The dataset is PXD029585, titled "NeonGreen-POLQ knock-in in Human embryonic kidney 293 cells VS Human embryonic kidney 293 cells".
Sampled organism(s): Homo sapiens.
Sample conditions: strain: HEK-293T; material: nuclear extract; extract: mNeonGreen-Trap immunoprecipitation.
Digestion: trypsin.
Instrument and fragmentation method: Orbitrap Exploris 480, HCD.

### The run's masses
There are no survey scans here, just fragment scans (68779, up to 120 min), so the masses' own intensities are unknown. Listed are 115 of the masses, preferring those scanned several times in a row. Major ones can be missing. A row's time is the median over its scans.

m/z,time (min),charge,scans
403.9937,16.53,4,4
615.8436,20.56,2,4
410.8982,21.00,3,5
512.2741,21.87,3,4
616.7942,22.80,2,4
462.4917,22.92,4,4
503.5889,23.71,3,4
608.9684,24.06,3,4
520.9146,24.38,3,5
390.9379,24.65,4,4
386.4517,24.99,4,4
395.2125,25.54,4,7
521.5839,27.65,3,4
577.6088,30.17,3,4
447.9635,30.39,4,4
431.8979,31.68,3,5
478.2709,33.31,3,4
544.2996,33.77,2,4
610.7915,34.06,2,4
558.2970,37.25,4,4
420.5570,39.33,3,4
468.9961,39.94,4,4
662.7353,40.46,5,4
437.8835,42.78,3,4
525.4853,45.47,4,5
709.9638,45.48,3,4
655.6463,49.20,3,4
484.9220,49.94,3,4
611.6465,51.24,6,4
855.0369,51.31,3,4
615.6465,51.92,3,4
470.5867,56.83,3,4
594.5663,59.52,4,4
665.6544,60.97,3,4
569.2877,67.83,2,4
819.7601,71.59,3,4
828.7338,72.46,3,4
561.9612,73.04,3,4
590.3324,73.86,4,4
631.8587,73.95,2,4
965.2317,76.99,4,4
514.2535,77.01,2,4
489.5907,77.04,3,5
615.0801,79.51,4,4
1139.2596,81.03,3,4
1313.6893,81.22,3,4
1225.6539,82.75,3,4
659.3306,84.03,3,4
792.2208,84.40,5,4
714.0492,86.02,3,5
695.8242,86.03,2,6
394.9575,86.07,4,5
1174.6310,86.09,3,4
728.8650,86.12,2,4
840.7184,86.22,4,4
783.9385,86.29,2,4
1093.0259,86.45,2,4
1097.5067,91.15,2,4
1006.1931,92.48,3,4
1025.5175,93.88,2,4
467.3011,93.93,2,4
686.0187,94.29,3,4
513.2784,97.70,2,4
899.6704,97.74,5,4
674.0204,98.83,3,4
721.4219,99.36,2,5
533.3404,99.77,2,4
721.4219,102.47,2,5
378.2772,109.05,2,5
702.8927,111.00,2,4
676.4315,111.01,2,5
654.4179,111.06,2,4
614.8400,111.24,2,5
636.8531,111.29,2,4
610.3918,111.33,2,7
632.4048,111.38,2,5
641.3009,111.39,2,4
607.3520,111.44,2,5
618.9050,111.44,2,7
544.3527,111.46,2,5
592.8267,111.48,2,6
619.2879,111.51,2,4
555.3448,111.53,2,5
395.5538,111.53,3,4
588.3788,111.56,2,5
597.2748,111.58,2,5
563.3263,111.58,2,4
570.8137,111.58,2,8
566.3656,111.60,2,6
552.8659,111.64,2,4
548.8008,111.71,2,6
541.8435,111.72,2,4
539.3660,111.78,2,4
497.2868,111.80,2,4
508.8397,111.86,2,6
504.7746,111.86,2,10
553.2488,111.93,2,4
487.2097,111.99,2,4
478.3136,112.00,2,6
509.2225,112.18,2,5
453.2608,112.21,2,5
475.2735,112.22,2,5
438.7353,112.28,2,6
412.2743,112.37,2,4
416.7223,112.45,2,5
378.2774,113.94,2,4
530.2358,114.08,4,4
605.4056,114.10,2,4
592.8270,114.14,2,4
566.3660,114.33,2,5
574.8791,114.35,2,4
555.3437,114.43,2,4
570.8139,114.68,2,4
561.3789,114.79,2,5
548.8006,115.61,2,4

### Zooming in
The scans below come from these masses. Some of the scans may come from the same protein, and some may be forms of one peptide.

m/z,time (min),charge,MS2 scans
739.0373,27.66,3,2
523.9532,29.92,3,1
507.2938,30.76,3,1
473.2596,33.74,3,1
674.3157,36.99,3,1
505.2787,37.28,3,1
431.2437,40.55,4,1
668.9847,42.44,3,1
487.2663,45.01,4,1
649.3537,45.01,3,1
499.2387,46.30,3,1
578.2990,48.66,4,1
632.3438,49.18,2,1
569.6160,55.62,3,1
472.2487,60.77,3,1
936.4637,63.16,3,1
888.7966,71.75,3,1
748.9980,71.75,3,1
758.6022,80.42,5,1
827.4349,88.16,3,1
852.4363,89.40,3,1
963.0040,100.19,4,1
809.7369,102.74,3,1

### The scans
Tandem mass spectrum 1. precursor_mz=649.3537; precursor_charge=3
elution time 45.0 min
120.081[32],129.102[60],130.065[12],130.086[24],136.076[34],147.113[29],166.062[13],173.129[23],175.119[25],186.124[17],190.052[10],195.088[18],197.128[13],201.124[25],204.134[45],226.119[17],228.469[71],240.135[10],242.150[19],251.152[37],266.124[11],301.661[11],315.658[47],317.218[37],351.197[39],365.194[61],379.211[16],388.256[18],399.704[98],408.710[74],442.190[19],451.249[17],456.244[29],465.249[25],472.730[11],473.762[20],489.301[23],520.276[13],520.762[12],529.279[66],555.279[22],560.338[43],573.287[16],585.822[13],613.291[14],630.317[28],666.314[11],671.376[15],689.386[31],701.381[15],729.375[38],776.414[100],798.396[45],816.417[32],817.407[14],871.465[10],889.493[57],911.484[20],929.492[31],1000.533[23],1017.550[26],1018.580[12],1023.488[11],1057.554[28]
Putative peptide: LHQHNVSLQLSEATALGK
Match confidence: 99%
Source protein: Centrosomal protein of 290 kDa (CEP290, O15078)
Fragment assignments:
mz,ion
147.11,y1
204.13,y2
317.22,y3
388.26,y4
489.30,y5
560.34,y6
689.39,y7
776.41,y8
889.49,y9
1017.55,y10
251.15,b2
379.21,b3
630.32,b5
315.66,b5++
729.38,b6
365.19,b6++
816.42,b7
408.71,b7++
929.49,b8
465.25,b8++
1057.55,b9
529.28,b9++
585.82,b10++
129.10,y1-H2O
130.09,y1-NH3
186.12,y2-H2O
671.38,y7-H2O
1000.53,y10-NH3
613.29,b5-NH3
798.40,b7-H2O
399.70,b7-H2O++
911.48,b8-H2O
456.24,b8-H2O++
520.28,b9-H2O++
520.76,b9-NH3++
701.38,a6
173.13,int(SL-CO)
201.12,int(SL)
242.15,int(LQ)
266.12,int(HQ)

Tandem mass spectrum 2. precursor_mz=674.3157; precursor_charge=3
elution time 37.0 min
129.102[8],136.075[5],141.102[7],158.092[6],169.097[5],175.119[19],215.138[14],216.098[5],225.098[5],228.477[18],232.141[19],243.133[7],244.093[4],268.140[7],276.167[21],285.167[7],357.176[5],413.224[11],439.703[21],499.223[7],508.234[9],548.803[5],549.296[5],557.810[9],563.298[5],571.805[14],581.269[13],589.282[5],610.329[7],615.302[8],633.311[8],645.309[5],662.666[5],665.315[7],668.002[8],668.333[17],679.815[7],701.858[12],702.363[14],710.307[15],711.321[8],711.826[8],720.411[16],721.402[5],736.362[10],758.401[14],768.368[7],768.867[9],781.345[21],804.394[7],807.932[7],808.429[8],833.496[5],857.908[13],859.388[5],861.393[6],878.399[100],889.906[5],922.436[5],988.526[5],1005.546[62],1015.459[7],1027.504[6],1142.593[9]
Putative peptide: LENELEM[Oxidation]AQQSAGGRDTR
Match confidence: 90%
Source protein: Centrosomal protein of 290 kDa (CEP290, O15078)
Fragment assignments:
mz,ion
175.12,y1
276.17,y2
711.83,y13++
768.37,y14++
889.91,y16++
243.13,b2
357.18,b3
158.09,y1-NH3
736.36,y14-CH4SO++
857.91,y16-CH4SO++
711.32,b6-NH3
215.14,a2
768.87,y14++ isotope

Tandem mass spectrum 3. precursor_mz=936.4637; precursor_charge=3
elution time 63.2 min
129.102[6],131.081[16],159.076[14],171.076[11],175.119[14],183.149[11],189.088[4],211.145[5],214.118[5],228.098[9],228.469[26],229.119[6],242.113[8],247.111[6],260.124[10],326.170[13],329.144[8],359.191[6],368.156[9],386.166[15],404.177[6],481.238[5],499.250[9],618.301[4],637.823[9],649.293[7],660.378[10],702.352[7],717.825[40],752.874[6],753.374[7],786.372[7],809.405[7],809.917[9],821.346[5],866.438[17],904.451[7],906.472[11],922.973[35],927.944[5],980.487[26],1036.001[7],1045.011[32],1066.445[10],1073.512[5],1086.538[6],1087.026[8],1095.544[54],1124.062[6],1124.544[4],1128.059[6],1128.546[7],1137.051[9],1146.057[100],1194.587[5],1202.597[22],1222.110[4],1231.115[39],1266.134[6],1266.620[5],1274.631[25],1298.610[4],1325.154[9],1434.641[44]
Putative peptide: SATSGLTTEDLNLTENISQGDRISER
Match confidence: 99%
Source protein: Centrosomal protein of 290 kDa (CEP290, O15078)
Fragment assignments:
mz,ion
175.12,y1
660.38,y5
1274.63,y11
637.82,y11++
702.35,y12++
752.87,y13++
809.41,y14++
866.44,y15++
922.97,y16++
980.49,y17++
1045.01,y18++
1095.54,y19++
1146.06,y20++
1202.60,y21++
1231.12,y22++
1325.15,y24++
159.08,b2
260.12,b3
404.18,b5
618.30,b7
1036.00,y18-H2O++
1086.54,y19-H2O++
1087.03,y19-NH3++
1137.05,y20-H2O++
1222.11,y22-H2O++
1266.13,y23-NH3++
242.11,b3-H2O
329.14,b4-H2O
386.17,b5-H2O
499.25,b6-H2O
131.08,a2
171.08,int(TS-H2O)
189.09,int(TS)
229.12,int(DL)
359.19,int(TSGL)
753.37,y13++ isotope

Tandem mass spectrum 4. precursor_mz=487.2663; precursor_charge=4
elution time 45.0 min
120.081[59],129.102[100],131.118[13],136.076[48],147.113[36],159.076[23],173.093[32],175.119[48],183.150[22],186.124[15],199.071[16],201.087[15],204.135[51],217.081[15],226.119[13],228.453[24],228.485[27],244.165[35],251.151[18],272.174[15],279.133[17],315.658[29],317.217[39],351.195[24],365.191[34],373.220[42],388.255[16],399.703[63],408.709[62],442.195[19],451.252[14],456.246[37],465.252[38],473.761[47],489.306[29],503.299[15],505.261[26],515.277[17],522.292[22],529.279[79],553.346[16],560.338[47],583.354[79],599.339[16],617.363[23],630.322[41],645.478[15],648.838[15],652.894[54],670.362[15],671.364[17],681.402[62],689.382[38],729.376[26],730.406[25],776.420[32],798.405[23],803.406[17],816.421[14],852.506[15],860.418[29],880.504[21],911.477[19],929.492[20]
The same neutral mass as scan 1, at another charge and at about the same time. Recurring here: scan 1's y1, y2, y3, y4, y5, y6, y7 and y8.
Putative peptide: LHQHNVSLQLSEATALGK
Match confidence: 99%
Source protein: Centrosomal protein of 290 kDa (CEP290, O15078)
Fragment assignments:
mz,ion
147.11,y1
204.14,y2
317.22,y3
388.26,y4
489.31,y5
560.34,y6
689.38,y7
776.42,y8
251.15,b2
630.32,b5
315.66,b5++
729.38,b6
365.19,b6++
816.42,b7
408.71,b7++
929.49,b8
465.25,b8++
529.28,b9++
129.10,y1-H2O
186.12,y2-H2O
671.36,y7-H2O
798.41,b7-H2O
399.70,b7-H2O++
911.48,b8-H2O
456.25,b8-H2O++
173.09,int(AT)
199.07,int(SE-H2O)
201.09,int(EA)
217.08,int(SE)

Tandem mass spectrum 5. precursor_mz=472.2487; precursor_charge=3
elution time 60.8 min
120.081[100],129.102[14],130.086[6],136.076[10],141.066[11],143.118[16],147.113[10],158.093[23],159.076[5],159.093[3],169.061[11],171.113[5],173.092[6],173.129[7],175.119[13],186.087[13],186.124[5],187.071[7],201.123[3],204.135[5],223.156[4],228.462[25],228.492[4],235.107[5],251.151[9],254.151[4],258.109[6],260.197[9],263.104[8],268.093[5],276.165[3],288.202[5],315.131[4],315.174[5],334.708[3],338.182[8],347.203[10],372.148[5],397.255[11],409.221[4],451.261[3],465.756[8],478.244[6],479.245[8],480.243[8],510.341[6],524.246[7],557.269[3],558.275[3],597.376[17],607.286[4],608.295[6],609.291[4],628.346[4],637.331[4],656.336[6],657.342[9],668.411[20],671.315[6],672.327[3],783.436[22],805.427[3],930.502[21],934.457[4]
Putative peptide: NAEGIFDASLHLK
Match confidence: 99%
Source protein: Centrosomal protein of 290 kDa (CEP290, O15078)
Fragment assignments:
mz,ion
147.11,y1
260.20,y2
397.26,y3
510.34,y4
597.38,y5
668.41,y6
334.71,y6++
783.44,y7
930.50,y8
465.76,y8++
186.09,b2
315.13,b3
372.15,b4
129.10,y1-H2O
130.09,y1-NH3
169.06,b2-NH3
158.09,a2
141.07,int(AS-H2O)
143.12,int(GI-CO)
159.08,int(AS)
171.11,int(GI)
173.13,int(SL-CO)
187.07,int(EG)
201.12,int(SL)
223.16,int(LH-CO)
235.11,int(FD-CO)
251.15,int(LH)
258.11,int(AEG)
263.10,int(FD)
338.18,int(SLH)
409.22,int(ASLH)
120.08,Imm-F

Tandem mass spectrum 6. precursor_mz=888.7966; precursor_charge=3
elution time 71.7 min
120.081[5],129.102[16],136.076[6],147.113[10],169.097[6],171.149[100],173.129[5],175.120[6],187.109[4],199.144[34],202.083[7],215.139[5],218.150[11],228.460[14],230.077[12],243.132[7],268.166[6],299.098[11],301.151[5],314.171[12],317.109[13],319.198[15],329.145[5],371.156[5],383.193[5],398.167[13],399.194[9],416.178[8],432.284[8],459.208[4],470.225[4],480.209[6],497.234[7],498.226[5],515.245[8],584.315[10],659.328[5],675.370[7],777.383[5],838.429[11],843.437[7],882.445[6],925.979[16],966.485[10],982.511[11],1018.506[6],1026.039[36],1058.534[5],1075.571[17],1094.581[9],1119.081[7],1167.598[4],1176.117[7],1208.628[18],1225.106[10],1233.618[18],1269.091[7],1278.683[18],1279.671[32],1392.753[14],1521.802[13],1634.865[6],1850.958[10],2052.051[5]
Putative peptide: VVDNSVSLSELELANKQYNELTAK
Match confidence: 99%
Source protein: Centrosomal protein of 290 kDa (CEP290, O15078)
Fragment assignments:
mz,ion
147.11,y1
218.15,y2
319.20,y3
432.28,y4
675.37,y6
838.43,y7
966.49,y8
1094.58,y9
1208.63,y10
1279.67,y11
1392.75,y12
1521.80,y13
1634.87,y14
1850.96,y16
925.98,y16++
982.51,y17++
1026.04,y18++
1075.57,y19++
1119.08,y20++
1176.12,y21++
1233.62,y22++
199.14,b2
314.17,b3
515.25,b5
129.10,y1-H2O
1167.60,y21-NH3++
1225.11,y22-NH3++
497.23,b5-H2O
498.23,b5-NH3
171.15,a2
169.10,int(SV-H2O)
187.11,int(SV)
202.08,int(NS)
215.14,int(LT)
230.08,int(DN)
243.13,int(EL)
299.10,int(DNS-H2O)
301.15,int(NSV)
317.11,int(DNS)
329.15,int(VDN)
416.18,int(VDNS)
459.21,int(SELE)
136.08,Imm-Y

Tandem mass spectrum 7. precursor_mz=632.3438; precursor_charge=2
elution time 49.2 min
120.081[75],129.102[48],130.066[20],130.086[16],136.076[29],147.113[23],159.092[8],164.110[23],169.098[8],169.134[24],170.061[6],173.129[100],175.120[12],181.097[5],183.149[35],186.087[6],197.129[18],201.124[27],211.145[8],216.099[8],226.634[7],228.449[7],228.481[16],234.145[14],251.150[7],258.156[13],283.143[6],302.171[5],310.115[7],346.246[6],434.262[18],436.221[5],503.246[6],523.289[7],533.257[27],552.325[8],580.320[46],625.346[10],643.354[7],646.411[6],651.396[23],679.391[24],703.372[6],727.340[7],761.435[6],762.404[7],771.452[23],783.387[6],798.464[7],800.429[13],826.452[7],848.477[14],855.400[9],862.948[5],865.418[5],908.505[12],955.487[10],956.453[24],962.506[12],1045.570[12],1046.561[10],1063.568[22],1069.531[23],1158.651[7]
Putative peptide: SITNSDIVSISK
Match confidence: 99%
Source protein: Centrosomal protein of 290 kDa (CEP290, O15078)
Fragment assignments:
mz,ion
147.11,y1
234.15,y2
434.26,y4
646.41,y6
761.44,y7
848.48,y8
1063.57,y10
201.12,b2
302.17,b3
503.25,b5
129.10,y1-H2O
130.09,y1-NH3
580.32,y11-NH3++
173.13,a2

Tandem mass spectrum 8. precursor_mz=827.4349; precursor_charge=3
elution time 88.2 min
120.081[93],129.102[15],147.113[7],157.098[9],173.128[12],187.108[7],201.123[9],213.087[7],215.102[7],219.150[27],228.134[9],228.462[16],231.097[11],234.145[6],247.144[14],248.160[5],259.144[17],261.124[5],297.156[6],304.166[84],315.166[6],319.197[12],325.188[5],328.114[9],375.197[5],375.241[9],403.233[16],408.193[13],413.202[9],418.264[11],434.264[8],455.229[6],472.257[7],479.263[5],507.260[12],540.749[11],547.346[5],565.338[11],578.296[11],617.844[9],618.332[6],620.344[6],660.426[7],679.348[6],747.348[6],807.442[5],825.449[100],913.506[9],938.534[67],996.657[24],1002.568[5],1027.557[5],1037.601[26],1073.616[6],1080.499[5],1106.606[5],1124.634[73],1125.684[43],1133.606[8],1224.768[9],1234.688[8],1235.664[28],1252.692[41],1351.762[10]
Putative peptide: VDPDDLPRQEELADNLLISLSK
Match confidence: 90%
Source protein: Centrosomal protein of 290 kDa (CEP290, O15078)
Fragment assignments:
mz,ion
147.11,y1
234.15,y2
434.26,y4
547.35,y5
660.43,y6
1002.57,y9
1073.62,y10
913.51,y16++
1027.56,y18++
1133.61,y20++
215.10,b2
129.10,y1-H2O
187.11,a2

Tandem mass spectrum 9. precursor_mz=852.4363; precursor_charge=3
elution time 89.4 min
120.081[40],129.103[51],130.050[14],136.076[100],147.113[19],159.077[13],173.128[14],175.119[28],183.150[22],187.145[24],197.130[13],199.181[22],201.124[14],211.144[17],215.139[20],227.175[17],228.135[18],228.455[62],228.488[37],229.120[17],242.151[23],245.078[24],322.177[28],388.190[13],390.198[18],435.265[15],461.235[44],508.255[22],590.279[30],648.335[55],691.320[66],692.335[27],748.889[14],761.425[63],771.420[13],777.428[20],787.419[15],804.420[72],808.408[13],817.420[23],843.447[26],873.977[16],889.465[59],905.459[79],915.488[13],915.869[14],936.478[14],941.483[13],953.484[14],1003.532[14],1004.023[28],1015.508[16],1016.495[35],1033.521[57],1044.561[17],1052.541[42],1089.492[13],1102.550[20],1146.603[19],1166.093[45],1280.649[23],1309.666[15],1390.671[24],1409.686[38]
Putative peptide: KNYELIQYLDEIQTLTEANEK
Match confidence: 99%
Source protein: Centrosomal protein of 290 kDa (CEP290, O15078)
Fragment assignments:
mz,ion
147.11,y1
390.20,y3
461.24,y4
590.28,y5
691.32,y6
804.42,y7
905.46,y8
1033.52,y9
1146.60,y10
1390.67,y12
648.34,b5
761.43,b6
1052.54,b8
1280.65,b10
1409.69,b11
129.10,y1-H2O
1015.51,y9-H2O
1016.50,y9-NH3
508.26,y9-H2O++
817.42,b13-NH3++
187.15,int(TL-CO)
197.13,int(TL-H2O)
199.18,int(LI-CO)
201.12,int(LD-CO)
215.14,int(TL)
227.18,int(LI)
229.12,int(LD)
242.15,int(IQ)
245.08,int(DE)
136.08,Imm-Y

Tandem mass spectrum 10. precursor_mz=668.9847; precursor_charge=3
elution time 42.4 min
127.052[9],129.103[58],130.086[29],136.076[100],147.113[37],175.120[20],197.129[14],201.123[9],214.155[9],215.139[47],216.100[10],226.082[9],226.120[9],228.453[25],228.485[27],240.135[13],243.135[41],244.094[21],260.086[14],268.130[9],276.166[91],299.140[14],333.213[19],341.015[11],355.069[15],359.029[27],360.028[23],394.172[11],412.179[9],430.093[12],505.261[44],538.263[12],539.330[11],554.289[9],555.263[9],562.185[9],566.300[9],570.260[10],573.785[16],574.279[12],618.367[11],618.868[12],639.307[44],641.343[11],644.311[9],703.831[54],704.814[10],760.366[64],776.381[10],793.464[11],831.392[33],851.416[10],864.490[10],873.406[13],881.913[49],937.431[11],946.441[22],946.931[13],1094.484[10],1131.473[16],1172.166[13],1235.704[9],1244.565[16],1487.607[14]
Relative to scan 2, the neutral mass is about 15.99 Da lighter. The peaks in common include scan 2's b2, y1 and y2. Moved by the same mass, divided by the ion's charge: scan 2's y13++ to 703.83, y14++ to 760.37, y16++ to 881.91.
Putative peptide: LENELEMAQQSAGGRDTR
Match confidence: 99%
Source protein: Centrosomal protein of 290 kDa (CEP290, O15078)
Fragment assignments:
mz,ion
175.12,y1
276.17,y2
538.26,y10++
573.79,y11++
639.31,y12++
703.83,y13++
760.37,y14++
881.91,y16++
946.44,y17++
243.14,b2
644.31,y6-NH3
873.41,y16-NH3++
937.43,y17-H2O++
215.14,a2
216.10,int(SAG)

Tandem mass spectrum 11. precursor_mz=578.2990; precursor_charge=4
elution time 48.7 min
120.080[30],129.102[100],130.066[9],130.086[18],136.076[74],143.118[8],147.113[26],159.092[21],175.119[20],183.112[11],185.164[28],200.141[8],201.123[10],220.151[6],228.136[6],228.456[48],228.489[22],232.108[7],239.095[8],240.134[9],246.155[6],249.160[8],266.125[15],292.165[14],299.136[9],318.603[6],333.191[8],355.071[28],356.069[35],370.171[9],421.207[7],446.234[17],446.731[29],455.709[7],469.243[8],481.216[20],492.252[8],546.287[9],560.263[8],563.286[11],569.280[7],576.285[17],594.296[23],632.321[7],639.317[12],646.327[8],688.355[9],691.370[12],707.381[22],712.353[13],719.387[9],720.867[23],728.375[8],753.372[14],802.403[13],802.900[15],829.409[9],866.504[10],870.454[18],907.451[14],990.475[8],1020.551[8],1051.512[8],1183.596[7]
Putative peptide: HQQSLLYKEYLSEKETWK
Match confidence: 99%
Source protein: Centrosomal protein of 290 kDa (CEP290, O15078)
Fragment assignments:
mz,ion
147.11,y1
333.19,y2
563.29,y4
691.37,y5
907.45,y7
1020.55,y8
1183.60,y9
720.87,y11++
802.40,y12++
266.13,b2
481.22,b4
594.30,b5
707.38,b6
870.45,b7
129.10,y1-H2O
130.09,y1-NH3
712.35,y11-NH3++
232.11,b4-H2O++
576.29,b5-H2O
421.21,int(YKE)
136.08,Imm-Y
159.09,Imm-W
802.90,y12++ isotope

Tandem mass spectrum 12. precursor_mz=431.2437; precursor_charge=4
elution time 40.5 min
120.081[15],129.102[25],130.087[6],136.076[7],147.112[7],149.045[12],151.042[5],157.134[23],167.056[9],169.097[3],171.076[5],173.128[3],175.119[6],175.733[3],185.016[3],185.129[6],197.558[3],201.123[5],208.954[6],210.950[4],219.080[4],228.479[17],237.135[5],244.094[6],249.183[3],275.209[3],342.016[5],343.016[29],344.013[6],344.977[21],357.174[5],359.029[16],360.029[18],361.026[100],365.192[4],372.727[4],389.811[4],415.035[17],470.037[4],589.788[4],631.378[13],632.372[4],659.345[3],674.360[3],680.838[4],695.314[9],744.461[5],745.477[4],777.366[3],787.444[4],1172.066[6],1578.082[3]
Putative peptide: AIVHQTDNVIDQLKK
Match confidence: 90%
Source protein: Centrosomal protein of 290 kDa (CEP290, O15078)
Fragment assignments:
mz,ion
147.11,y1
275.21,y2
631.38,y5
744.46,y6
372.73,y6++
185.13,b2
129.10,y1-H2O
130.09,y1-NH3
157.13,a2

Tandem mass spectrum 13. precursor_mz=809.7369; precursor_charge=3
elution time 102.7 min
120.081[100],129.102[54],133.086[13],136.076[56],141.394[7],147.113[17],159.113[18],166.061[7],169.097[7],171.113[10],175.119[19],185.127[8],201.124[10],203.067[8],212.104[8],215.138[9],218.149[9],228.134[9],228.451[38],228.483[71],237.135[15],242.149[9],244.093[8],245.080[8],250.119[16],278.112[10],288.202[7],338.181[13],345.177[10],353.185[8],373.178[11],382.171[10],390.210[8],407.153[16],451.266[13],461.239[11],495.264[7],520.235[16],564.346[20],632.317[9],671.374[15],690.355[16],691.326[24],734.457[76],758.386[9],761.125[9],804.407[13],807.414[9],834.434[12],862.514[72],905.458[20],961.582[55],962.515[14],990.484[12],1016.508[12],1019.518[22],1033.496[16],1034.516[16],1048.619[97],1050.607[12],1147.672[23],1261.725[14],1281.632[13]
Relative to scan 9, this peptide measures about 128.10 Da lighter. Recurring here: that scan's y1, y4, y6, y7 and y8. Shifted by that mass: scan 9's b5 to 520.24 (b4 here).
Putative peptide: NYELIQYLDEIQTLTEANEK
Match confidence: 90%
Source protein: Centrosomal protein of 290 kDa (CEP290, O15078)
Fragment assignments:
mz,ion
147.11,y1
461.24,y4
691.33,y6
804.41,y7
905.46,y8
1033.50,y9
278.11,b2
407.15,b3
520.24,b4
129.10,y1-H2O
373.18,y3-NH3
1016.51,y9-NH3
1019.52,b8-H2O
250.12,a2
136.08,Imm-Y
Another precursor seems to contribute: SDGIKGLYQGFNVSVQGIIIYR/3 at m/z 809.77, with y1 175.12, b2 203.07, y2 338.18, y3 451.27, y4 564.35, b7 671.37, y6 734.46, b8 834.43, y7 862.51, y8 961.58, y10 1147.67, y11 1261.73

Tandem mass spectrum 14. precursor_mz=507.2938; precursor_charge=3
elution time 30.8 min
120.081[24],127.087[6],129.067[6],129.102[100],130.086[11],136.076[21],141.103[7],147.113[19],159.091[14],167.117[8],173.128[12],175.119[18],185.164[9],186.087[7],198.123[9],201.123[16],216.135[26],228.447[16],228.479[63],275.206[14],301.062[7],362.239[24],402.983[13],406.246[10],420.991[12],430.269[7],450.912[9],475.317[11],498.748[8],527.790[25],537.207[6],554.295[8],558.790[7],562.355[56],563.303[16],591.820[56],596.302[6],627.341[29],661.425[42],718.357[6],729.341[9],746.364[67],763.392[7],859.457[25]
Putative peptide: KSITNSDIVSISKK
Match confidence: 99%
Source protein: Centrosomal protein of 290 kDa (CEP290, O15078)
Fragment assignments:
mz,ion
147.11,y1
275.21,y2
362.24,y3
475.32,y4
562.36,y5
661.43,y6
216.14,b2
430.27,b4
746.36,b7
859.46,b8
129.10,y1-H2O
130.09,y1-NH3
198.12,b2-H2O
729.34,b7-NH3

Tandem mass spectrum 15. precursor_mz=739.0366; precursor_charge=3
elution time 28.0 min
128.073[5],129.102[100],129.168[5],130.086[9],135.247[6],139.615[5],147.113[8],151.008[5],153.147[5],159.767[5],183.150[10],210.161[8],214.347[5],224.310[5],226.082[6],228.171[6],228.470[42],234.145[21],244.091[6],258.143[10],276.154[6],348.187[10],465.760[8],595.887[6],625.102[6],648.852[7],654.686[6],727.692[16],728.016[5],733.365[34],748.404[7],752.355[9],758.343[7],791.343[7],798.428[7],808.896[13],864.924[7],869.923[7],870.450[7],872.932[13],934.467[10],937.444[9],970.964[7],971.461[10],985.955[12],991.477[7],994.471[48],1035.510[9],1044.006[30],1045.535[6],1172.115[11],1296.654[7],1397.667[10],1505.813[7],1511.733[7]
Putative peptide: KVNEQLALRNEEAENENSK
Match confidence: 99%
Source protein: Centrosomal protein of 290 kDa (CEP290, O15078)
Fragment assignments:
mz,ion
147.11,y1
234.15,y2
348.19,y3
791.34,y7
752.36,y13++
808.90,y14++
872.93,y15++
937.44,y16++
994.47,y17++
1044.01,y18++
228.17,b2
748.40,b13++
869.92,b15++
934.47,b16++
991.48,b17++
129.10,y1-H2O
130.09,y1-NH3
985.96,y17-NH3++
1035.51,y18-NH3++
210.16,b2-H2O
733.37,prec-NH3+++
226.08,int(NE-H2O)
244.09,int(NE)

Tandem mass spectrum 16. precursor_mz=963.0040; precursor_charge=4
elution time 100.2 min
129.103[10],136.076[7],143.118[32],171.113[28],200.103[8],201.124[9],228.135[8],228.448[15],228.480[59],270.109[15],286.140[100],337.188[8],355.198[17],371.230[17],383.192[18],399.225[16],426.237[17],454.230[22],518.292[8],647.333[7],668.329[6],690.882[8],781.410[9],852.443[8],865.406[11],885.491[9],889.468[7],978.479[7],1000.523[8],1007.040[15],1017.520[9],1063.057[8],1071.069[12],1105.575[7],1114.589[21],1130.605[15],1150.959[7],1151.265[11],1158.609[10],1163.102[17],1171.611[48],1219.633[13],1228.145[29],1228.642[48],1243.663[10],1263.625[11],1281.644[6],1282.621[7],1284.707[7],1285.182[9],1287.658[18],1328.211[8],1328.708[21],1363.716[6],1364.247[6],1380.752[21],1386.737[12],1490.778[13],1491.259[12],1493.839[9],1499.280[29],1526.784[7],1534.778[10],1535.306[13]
Putative peptide: GIDLPDGIAPSSASIINSQNEYLIHLLQELENKEK
Match confidence: 99%
Source protein: Centrosomal protein of 290 kDa (CEP290, O15078)
Fragment assignments:
mz,ion
518.29,y4
647.33,y5
889.47,y7
1017.52,y8
1130.61,y9
1380.75,y11
690.88,y11++
1493.84,y12
885.49,y14++
1007.04,y16++
1071.07,y17++
1114.59,y18++
1171.61,y19++
1228.15,y20++
1284.71,y21++
1328.21,y22++
1363.72,y23++
1499.28,y26++
1534.78,y27++
171.11,b2
286.14,b3
399.23,b4
668.33,b7
781.41,b8
852.44,b9
1281.64,b14
129.10,y1-H2O
1105.58,y18-H2O++
1163.10,y19-NH3++
1219.63,y20-NH3++
1490.78,y26-NH3++
1263.63,b14-H2O
143.12,a2
371.23,a4
201.12,int(SI)
228.14,int(IN)
270.11,int(PDG)
383.19,int(LPDG)
454.23,int(PDGIA)
136.08,Imm-Y
1228.64,y20++ isotope
1328.71,y22++ isotope

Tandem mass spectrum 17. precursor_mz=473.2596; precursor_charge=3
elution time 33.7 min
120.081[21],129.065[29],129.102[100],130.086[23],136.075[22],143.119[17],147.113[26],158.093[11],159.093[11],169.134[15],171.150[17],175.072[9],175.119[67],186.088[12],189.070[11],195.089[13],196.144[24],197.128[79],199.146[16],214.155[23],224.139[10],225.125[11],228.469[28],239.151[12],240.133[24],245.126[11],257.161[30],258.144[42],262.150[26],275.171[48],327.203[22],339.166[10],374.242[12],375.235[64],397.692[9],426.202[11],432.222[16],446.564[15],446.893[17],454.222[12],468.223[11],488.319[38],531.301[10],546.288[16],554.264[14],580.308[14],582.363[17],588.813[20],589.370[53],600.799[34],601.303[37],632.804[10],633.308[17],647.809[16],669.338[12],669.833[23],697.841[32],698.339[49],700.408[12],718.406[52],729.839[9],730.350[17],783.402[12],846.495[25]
Putative peptide: QIDSQKETLLSR
Match confidence: 99%
Source protein: Centrosomal protein of 290 kDa (CEP290, O15078)
Fragment assignments:
mz,ion
175.12,y1
262.15,y2
375.24,y3
488.32,y4
589.37,y5
718.41,y6
846.50,y7
531.30,y9++
588.81,y10++
158.09,y1-NH3
245.13,y2-NH3
700.41,y6-H2O
580.31,y10-NH3++
224.14,b2-H2O
225.13,b2-NH3
339.17,b3-H2O
426.20,b4-H2O
554.26,b5-H2O
214.16,a2

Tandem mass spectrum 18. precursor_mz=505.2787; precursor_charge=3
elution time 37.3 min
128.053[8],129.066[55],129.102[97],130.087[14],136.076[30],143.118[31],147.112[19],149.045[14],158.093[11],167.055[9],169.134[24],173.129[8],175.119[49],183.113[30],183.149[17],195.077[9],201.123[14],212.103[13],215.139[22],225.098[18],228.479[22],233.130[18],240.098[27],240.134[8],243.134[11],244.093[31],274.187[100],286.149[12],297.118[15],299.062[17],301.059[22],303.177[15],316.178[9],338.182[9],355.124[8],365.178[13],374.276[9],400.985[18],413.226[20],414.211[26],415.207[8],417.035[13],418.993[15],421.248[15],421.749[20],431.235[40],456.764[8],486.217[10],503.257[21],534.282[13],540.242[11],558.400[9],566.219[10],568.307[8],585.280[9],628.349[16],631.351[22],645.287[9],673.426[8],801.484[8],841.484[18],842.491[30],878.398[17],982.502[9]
Putative peptide: LEDQVQQDAIKVK
Match confidence: 90%
Source protein: Centrosomal protein of 290 kDa (CEP290, O15078)
Fragment assignments:
mz,ion
147.11,y1
374.28,y3
558.40,y5
673.43,y6
801.48,y7
243.13,b2
486.22,b4
585.28,b5
129.10,y1-H2O
130.09,y1-NH3
456.76,y8-NH3++
215.14,a2

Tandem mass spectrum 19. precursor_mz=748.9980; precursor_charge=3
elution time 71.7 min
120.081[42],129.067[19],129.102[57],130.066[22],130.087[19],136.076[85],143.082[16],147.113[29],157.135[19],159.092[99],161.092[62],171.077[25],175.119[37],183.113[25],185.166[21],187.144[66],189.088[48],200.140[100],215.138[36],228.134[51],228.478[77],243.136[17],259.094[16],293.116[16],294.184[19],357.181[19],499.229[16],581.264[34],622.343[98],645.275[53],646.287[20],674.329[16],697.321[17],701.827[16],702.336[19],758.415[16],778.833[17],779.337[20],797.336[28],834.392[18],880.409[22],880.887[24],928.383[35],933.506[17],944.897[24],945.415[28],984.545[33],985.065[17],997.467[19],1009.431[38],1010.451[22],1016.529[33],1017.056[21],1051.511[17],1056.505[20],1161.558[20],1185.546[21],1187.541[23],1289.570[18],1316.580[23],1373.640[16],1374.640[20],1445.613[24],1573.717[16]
Putative peptide: NLEESVQEMEKMTDEYNR
Match confidence: 90%
Source protein: Centrosomal protein of 290 kDa (CEP290, O15078)
Fragment assignments:
mz,ion
175.12,y1
581.26,y4
797.34,y6
928.38,y7
1316.58,y10
1445.61,y11
944.90,y15++
1009.43,y16++
228.13,b2
357.18,b3
779.34,y6-H2O
778.83,y12-NH3++
200.14,a2
136.08,Imm-Y

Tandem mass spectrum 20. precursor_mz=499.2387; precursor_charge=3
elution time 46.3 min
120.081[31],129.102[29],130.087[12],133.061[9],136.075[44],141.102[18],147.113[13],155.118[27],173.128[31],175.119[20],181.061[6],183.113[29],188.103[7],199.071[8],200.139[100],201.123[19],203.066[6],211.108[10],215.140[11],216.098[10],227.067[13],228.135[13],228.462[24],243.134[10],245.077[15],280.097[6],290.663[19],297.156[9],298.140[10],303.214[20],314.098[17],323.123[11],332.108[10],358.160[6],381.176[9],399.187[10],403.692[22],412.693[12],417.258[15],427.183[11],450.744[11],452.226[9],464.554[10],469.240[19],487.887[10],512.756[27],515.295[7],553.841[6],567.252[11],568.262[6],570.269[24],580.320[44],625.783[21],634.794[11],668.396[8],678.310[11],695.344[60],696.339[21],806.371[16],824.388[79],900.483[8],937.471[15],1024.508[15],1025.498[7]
Putative peptide: NLEDSLEDYNRK
Match confidence: 99%
Source protein: Centrosomal protein of 290 kDa (CEP290, O15078)
Fragment assignments:
mz,ion
147.11,y1
303.21,y2
417.26,y3
580.32,y4
290.66,y4++
695.34,y5
824.39,y6
412.69,y6++
937.47,y7
469.24,y7++
1024.51,y8
512.76,y8++
570.27,y9++
634.79,y10++
228.14,b2
129.10,y1-H2O
130.09,y1-NH3
806.37,y6-H2O
403.69,y6-H2O++
625.78,y10-H2O++
211.11,b2-NH3
200.14,a2
173.13,int(SL-CO)
183.11,int(SL-H2O)
201.12,int(SL)
203.07,int(DS)
215.14,int(LE-CO)
227.07,int(ED-H2O)
243.13,int(LE)
245.08,int(ED)
314.10,int(EDS-H2O)
332.11,int(EDS)
358.16,int(LED)
136.08,Imm-Y

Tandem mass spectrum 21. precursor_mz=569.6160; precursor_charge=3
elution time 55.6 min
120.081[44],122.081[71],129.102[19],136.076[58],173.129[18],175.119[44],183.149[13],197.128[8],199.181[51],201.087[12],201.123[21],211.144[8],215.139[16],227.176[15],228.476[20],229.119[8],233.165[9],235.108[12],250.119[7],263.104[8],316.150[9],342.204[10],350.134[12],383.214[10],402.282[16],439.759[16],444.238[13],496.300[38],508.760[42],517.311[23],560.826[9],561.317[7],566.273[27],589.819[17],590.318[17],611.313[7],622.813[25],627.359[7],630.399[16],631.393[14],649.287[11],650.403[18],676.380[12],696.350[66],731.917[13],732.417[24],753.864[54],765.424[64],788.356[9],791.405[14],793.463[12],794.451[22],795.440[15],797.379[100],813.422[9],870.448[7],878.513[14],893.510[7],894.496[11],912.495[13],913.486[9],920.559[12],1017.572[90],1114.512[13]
Putative peptide: ISDFLDENEALRER
Match confidence: 99%
Source protein: Centrosomal protein of 290 kDa (CEP290, O15078)
Fragment assignments:
mz,ion
175.12,y1
444.24,y7++
508.76,y8++
566.27,y9++
622.81,y10++
696.35,y11++
753.86,y12++
797.38,y13++
201.12,b2
316.15,b3
627.36,y5-NH3
870.45,y7-NH3
1114.51,y9-NH3
173.13,a2
350.13,int(SDF)
120.08,Imm-F

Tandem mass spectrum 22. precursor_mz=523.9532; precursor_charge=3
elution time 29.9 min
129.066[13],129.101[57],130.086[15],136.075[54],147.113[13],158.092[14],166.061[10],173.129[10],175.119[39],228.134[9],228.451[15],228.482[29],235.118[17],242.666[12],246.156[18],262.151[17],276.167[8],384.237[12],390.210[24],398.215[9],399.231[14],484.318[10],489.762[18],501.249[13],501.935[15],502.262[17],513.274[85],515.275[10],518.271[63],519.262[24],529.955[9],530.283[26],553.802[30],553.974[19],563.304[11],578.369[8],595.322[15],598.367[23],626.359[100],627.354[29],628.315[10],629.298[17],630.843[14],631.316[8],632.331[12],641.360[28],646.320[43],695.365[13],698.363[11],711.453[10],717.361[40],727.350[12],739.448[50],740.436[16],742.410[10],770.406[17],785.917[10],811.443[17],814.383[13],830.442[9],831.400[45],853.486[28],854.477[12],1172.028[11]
Putative peptide: RQVEILNAQQQSR
Match confidence: 99%
Source protein: Centrosomal protein of 290 kDa (CEP290, O15078)
Fragment assignments:
mz,ion
175.12,y1
262.15,y2
390.21,y3
518.27,y4
646.32,y5
717.36,y6
831.40,y7
384.24,b3
513.27,b4
626.36,b5
739.45,b6
853.49,b7
698.36,b12++
158.09,y1-NH3
501.25,y4-NH3
628.32,y5-H2O
629.30,y5-NH3
814.38,y7-NH3
598.37,a5
711.45,a6
228.13,int(QV)

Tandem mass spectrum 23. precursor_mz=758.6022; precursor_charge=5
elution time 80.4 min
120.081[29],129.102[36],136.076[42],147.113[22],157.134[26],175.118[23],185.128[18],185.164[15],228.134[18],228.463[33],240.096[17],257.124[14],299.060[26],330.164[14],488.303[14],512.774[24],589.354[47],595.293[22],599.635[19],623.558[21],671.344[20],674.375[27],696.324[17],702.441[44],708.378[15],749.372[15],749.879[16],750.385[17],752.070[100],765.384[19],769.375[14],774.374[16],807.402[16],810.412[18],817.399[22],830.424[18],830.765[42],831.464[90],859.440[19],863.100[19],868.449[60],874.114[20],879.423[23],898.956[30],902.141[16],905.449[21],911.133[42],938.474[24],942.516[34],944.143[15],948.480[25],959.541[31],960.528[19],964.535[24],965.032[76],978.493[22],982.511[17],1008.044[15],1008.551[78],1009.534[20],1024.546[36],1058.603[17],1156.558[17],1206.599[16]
Putative peptide: AIVHQTDNVIDQLKKENDHYQLQVQELTDLLK
Match confidence: 90%
Source protein: Centrosomal protein of 290 kDa (CEP290, O15078)
Fragment assignments:
mz,ion
147.11,y1
488.30,y4
589.35,y5
702.44,y6
959.54,y8
1058.60,y9
185.13,b2
765.38,b7
879.42,b8
978.49,b9
1206.60,b11
830.77,b21+++
868.45,b22+++
911.13,b23+++
944.14,b24+++
129.10,y1-H2O
942.52,y8-NH3
595.29,b11-NH3++
965.03,b17-H2O++
157.13,a2
330.16,int(LTD)
136.08,Imm-Y

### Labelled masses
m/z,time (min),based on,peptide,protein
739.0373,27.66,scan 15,KVNEQLALRNEEAENENSK,CEP290
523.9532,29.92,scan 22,RQVEILNAQQQSR,CEP290
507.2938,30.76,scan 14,KSITNSDIVSISKK,CEP290
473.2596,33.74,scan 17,QIDSQKETLLSR,CEP290
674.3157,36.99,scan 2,LENELEM[Oxidation]AQQSAGGRDTR,CEP290
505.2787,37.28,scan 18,LEDQVQQDAIKVK,CEP290
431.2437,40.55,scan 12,AIVHQTDNVIDQLKK,CEP290
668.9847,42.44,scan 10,LENELEMAQQSAGGRDTR,CEP290
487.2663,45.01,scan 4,LHQHNVSLQLSEATALGK,CEP290
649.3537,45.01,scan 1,LHQHNVSLQLSEATALGK,CEP290
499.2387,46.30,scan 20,NLEDSLEDYNRK,CEP290
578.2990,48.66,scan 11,HQQSLLYKEYLSEKETWK,CEP290
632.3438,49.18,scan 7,SITNSDIVSISK,CEP290
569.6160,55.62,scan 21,ISDFLDENEALRER,CEP290
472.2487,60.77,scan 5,NAEGIFDASLHLK,CEP290
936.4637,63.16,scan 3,SATSGLTTEDLNLTENISQGDRISER,CEP290
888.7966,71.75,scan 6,VVDNSVSLSELELANKQYNELTAK,CEP290
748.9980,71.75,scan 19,NLEESVQEMEKMTDEYNR,CEP290
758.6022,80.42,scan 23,AIVHQTDNVIDQLKKENDHYQLQVQELTDLLK,CEP290
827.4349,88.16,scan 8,VDPDDLPRQEELADNLLISLSK,CEP290
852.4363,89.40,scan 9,KNYELIQYLDEIQTLTEANEK,CEP290
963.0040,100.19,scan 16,GIDLPDGIAPSSASIINSQNEYLIHLLQELENKEK,CEP290
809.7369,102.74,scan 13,NYELIQYLDEIQTLTEANEK,CEP290

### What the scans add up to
- Scans 1, 2, 3, 4, 5, 6, 7, 8, 9, 10, 11, 12, 13, 14, 15, 16, 17, 18, 19, 20, 21, 22 and 23: 21 peptides of Centrosomal protein of 290 kDa (CEP290, O15078). These scans cover residues 13-34, 94-111, 143-161, 186-197, 211-231, 242-259, 262-293, 493-506, 567-592, 690-702, 762-796, 800-811, 817-834, 847-859, 952-975, 1045-1058, 1164-1176 and 1203-1220 of its 2479 residues.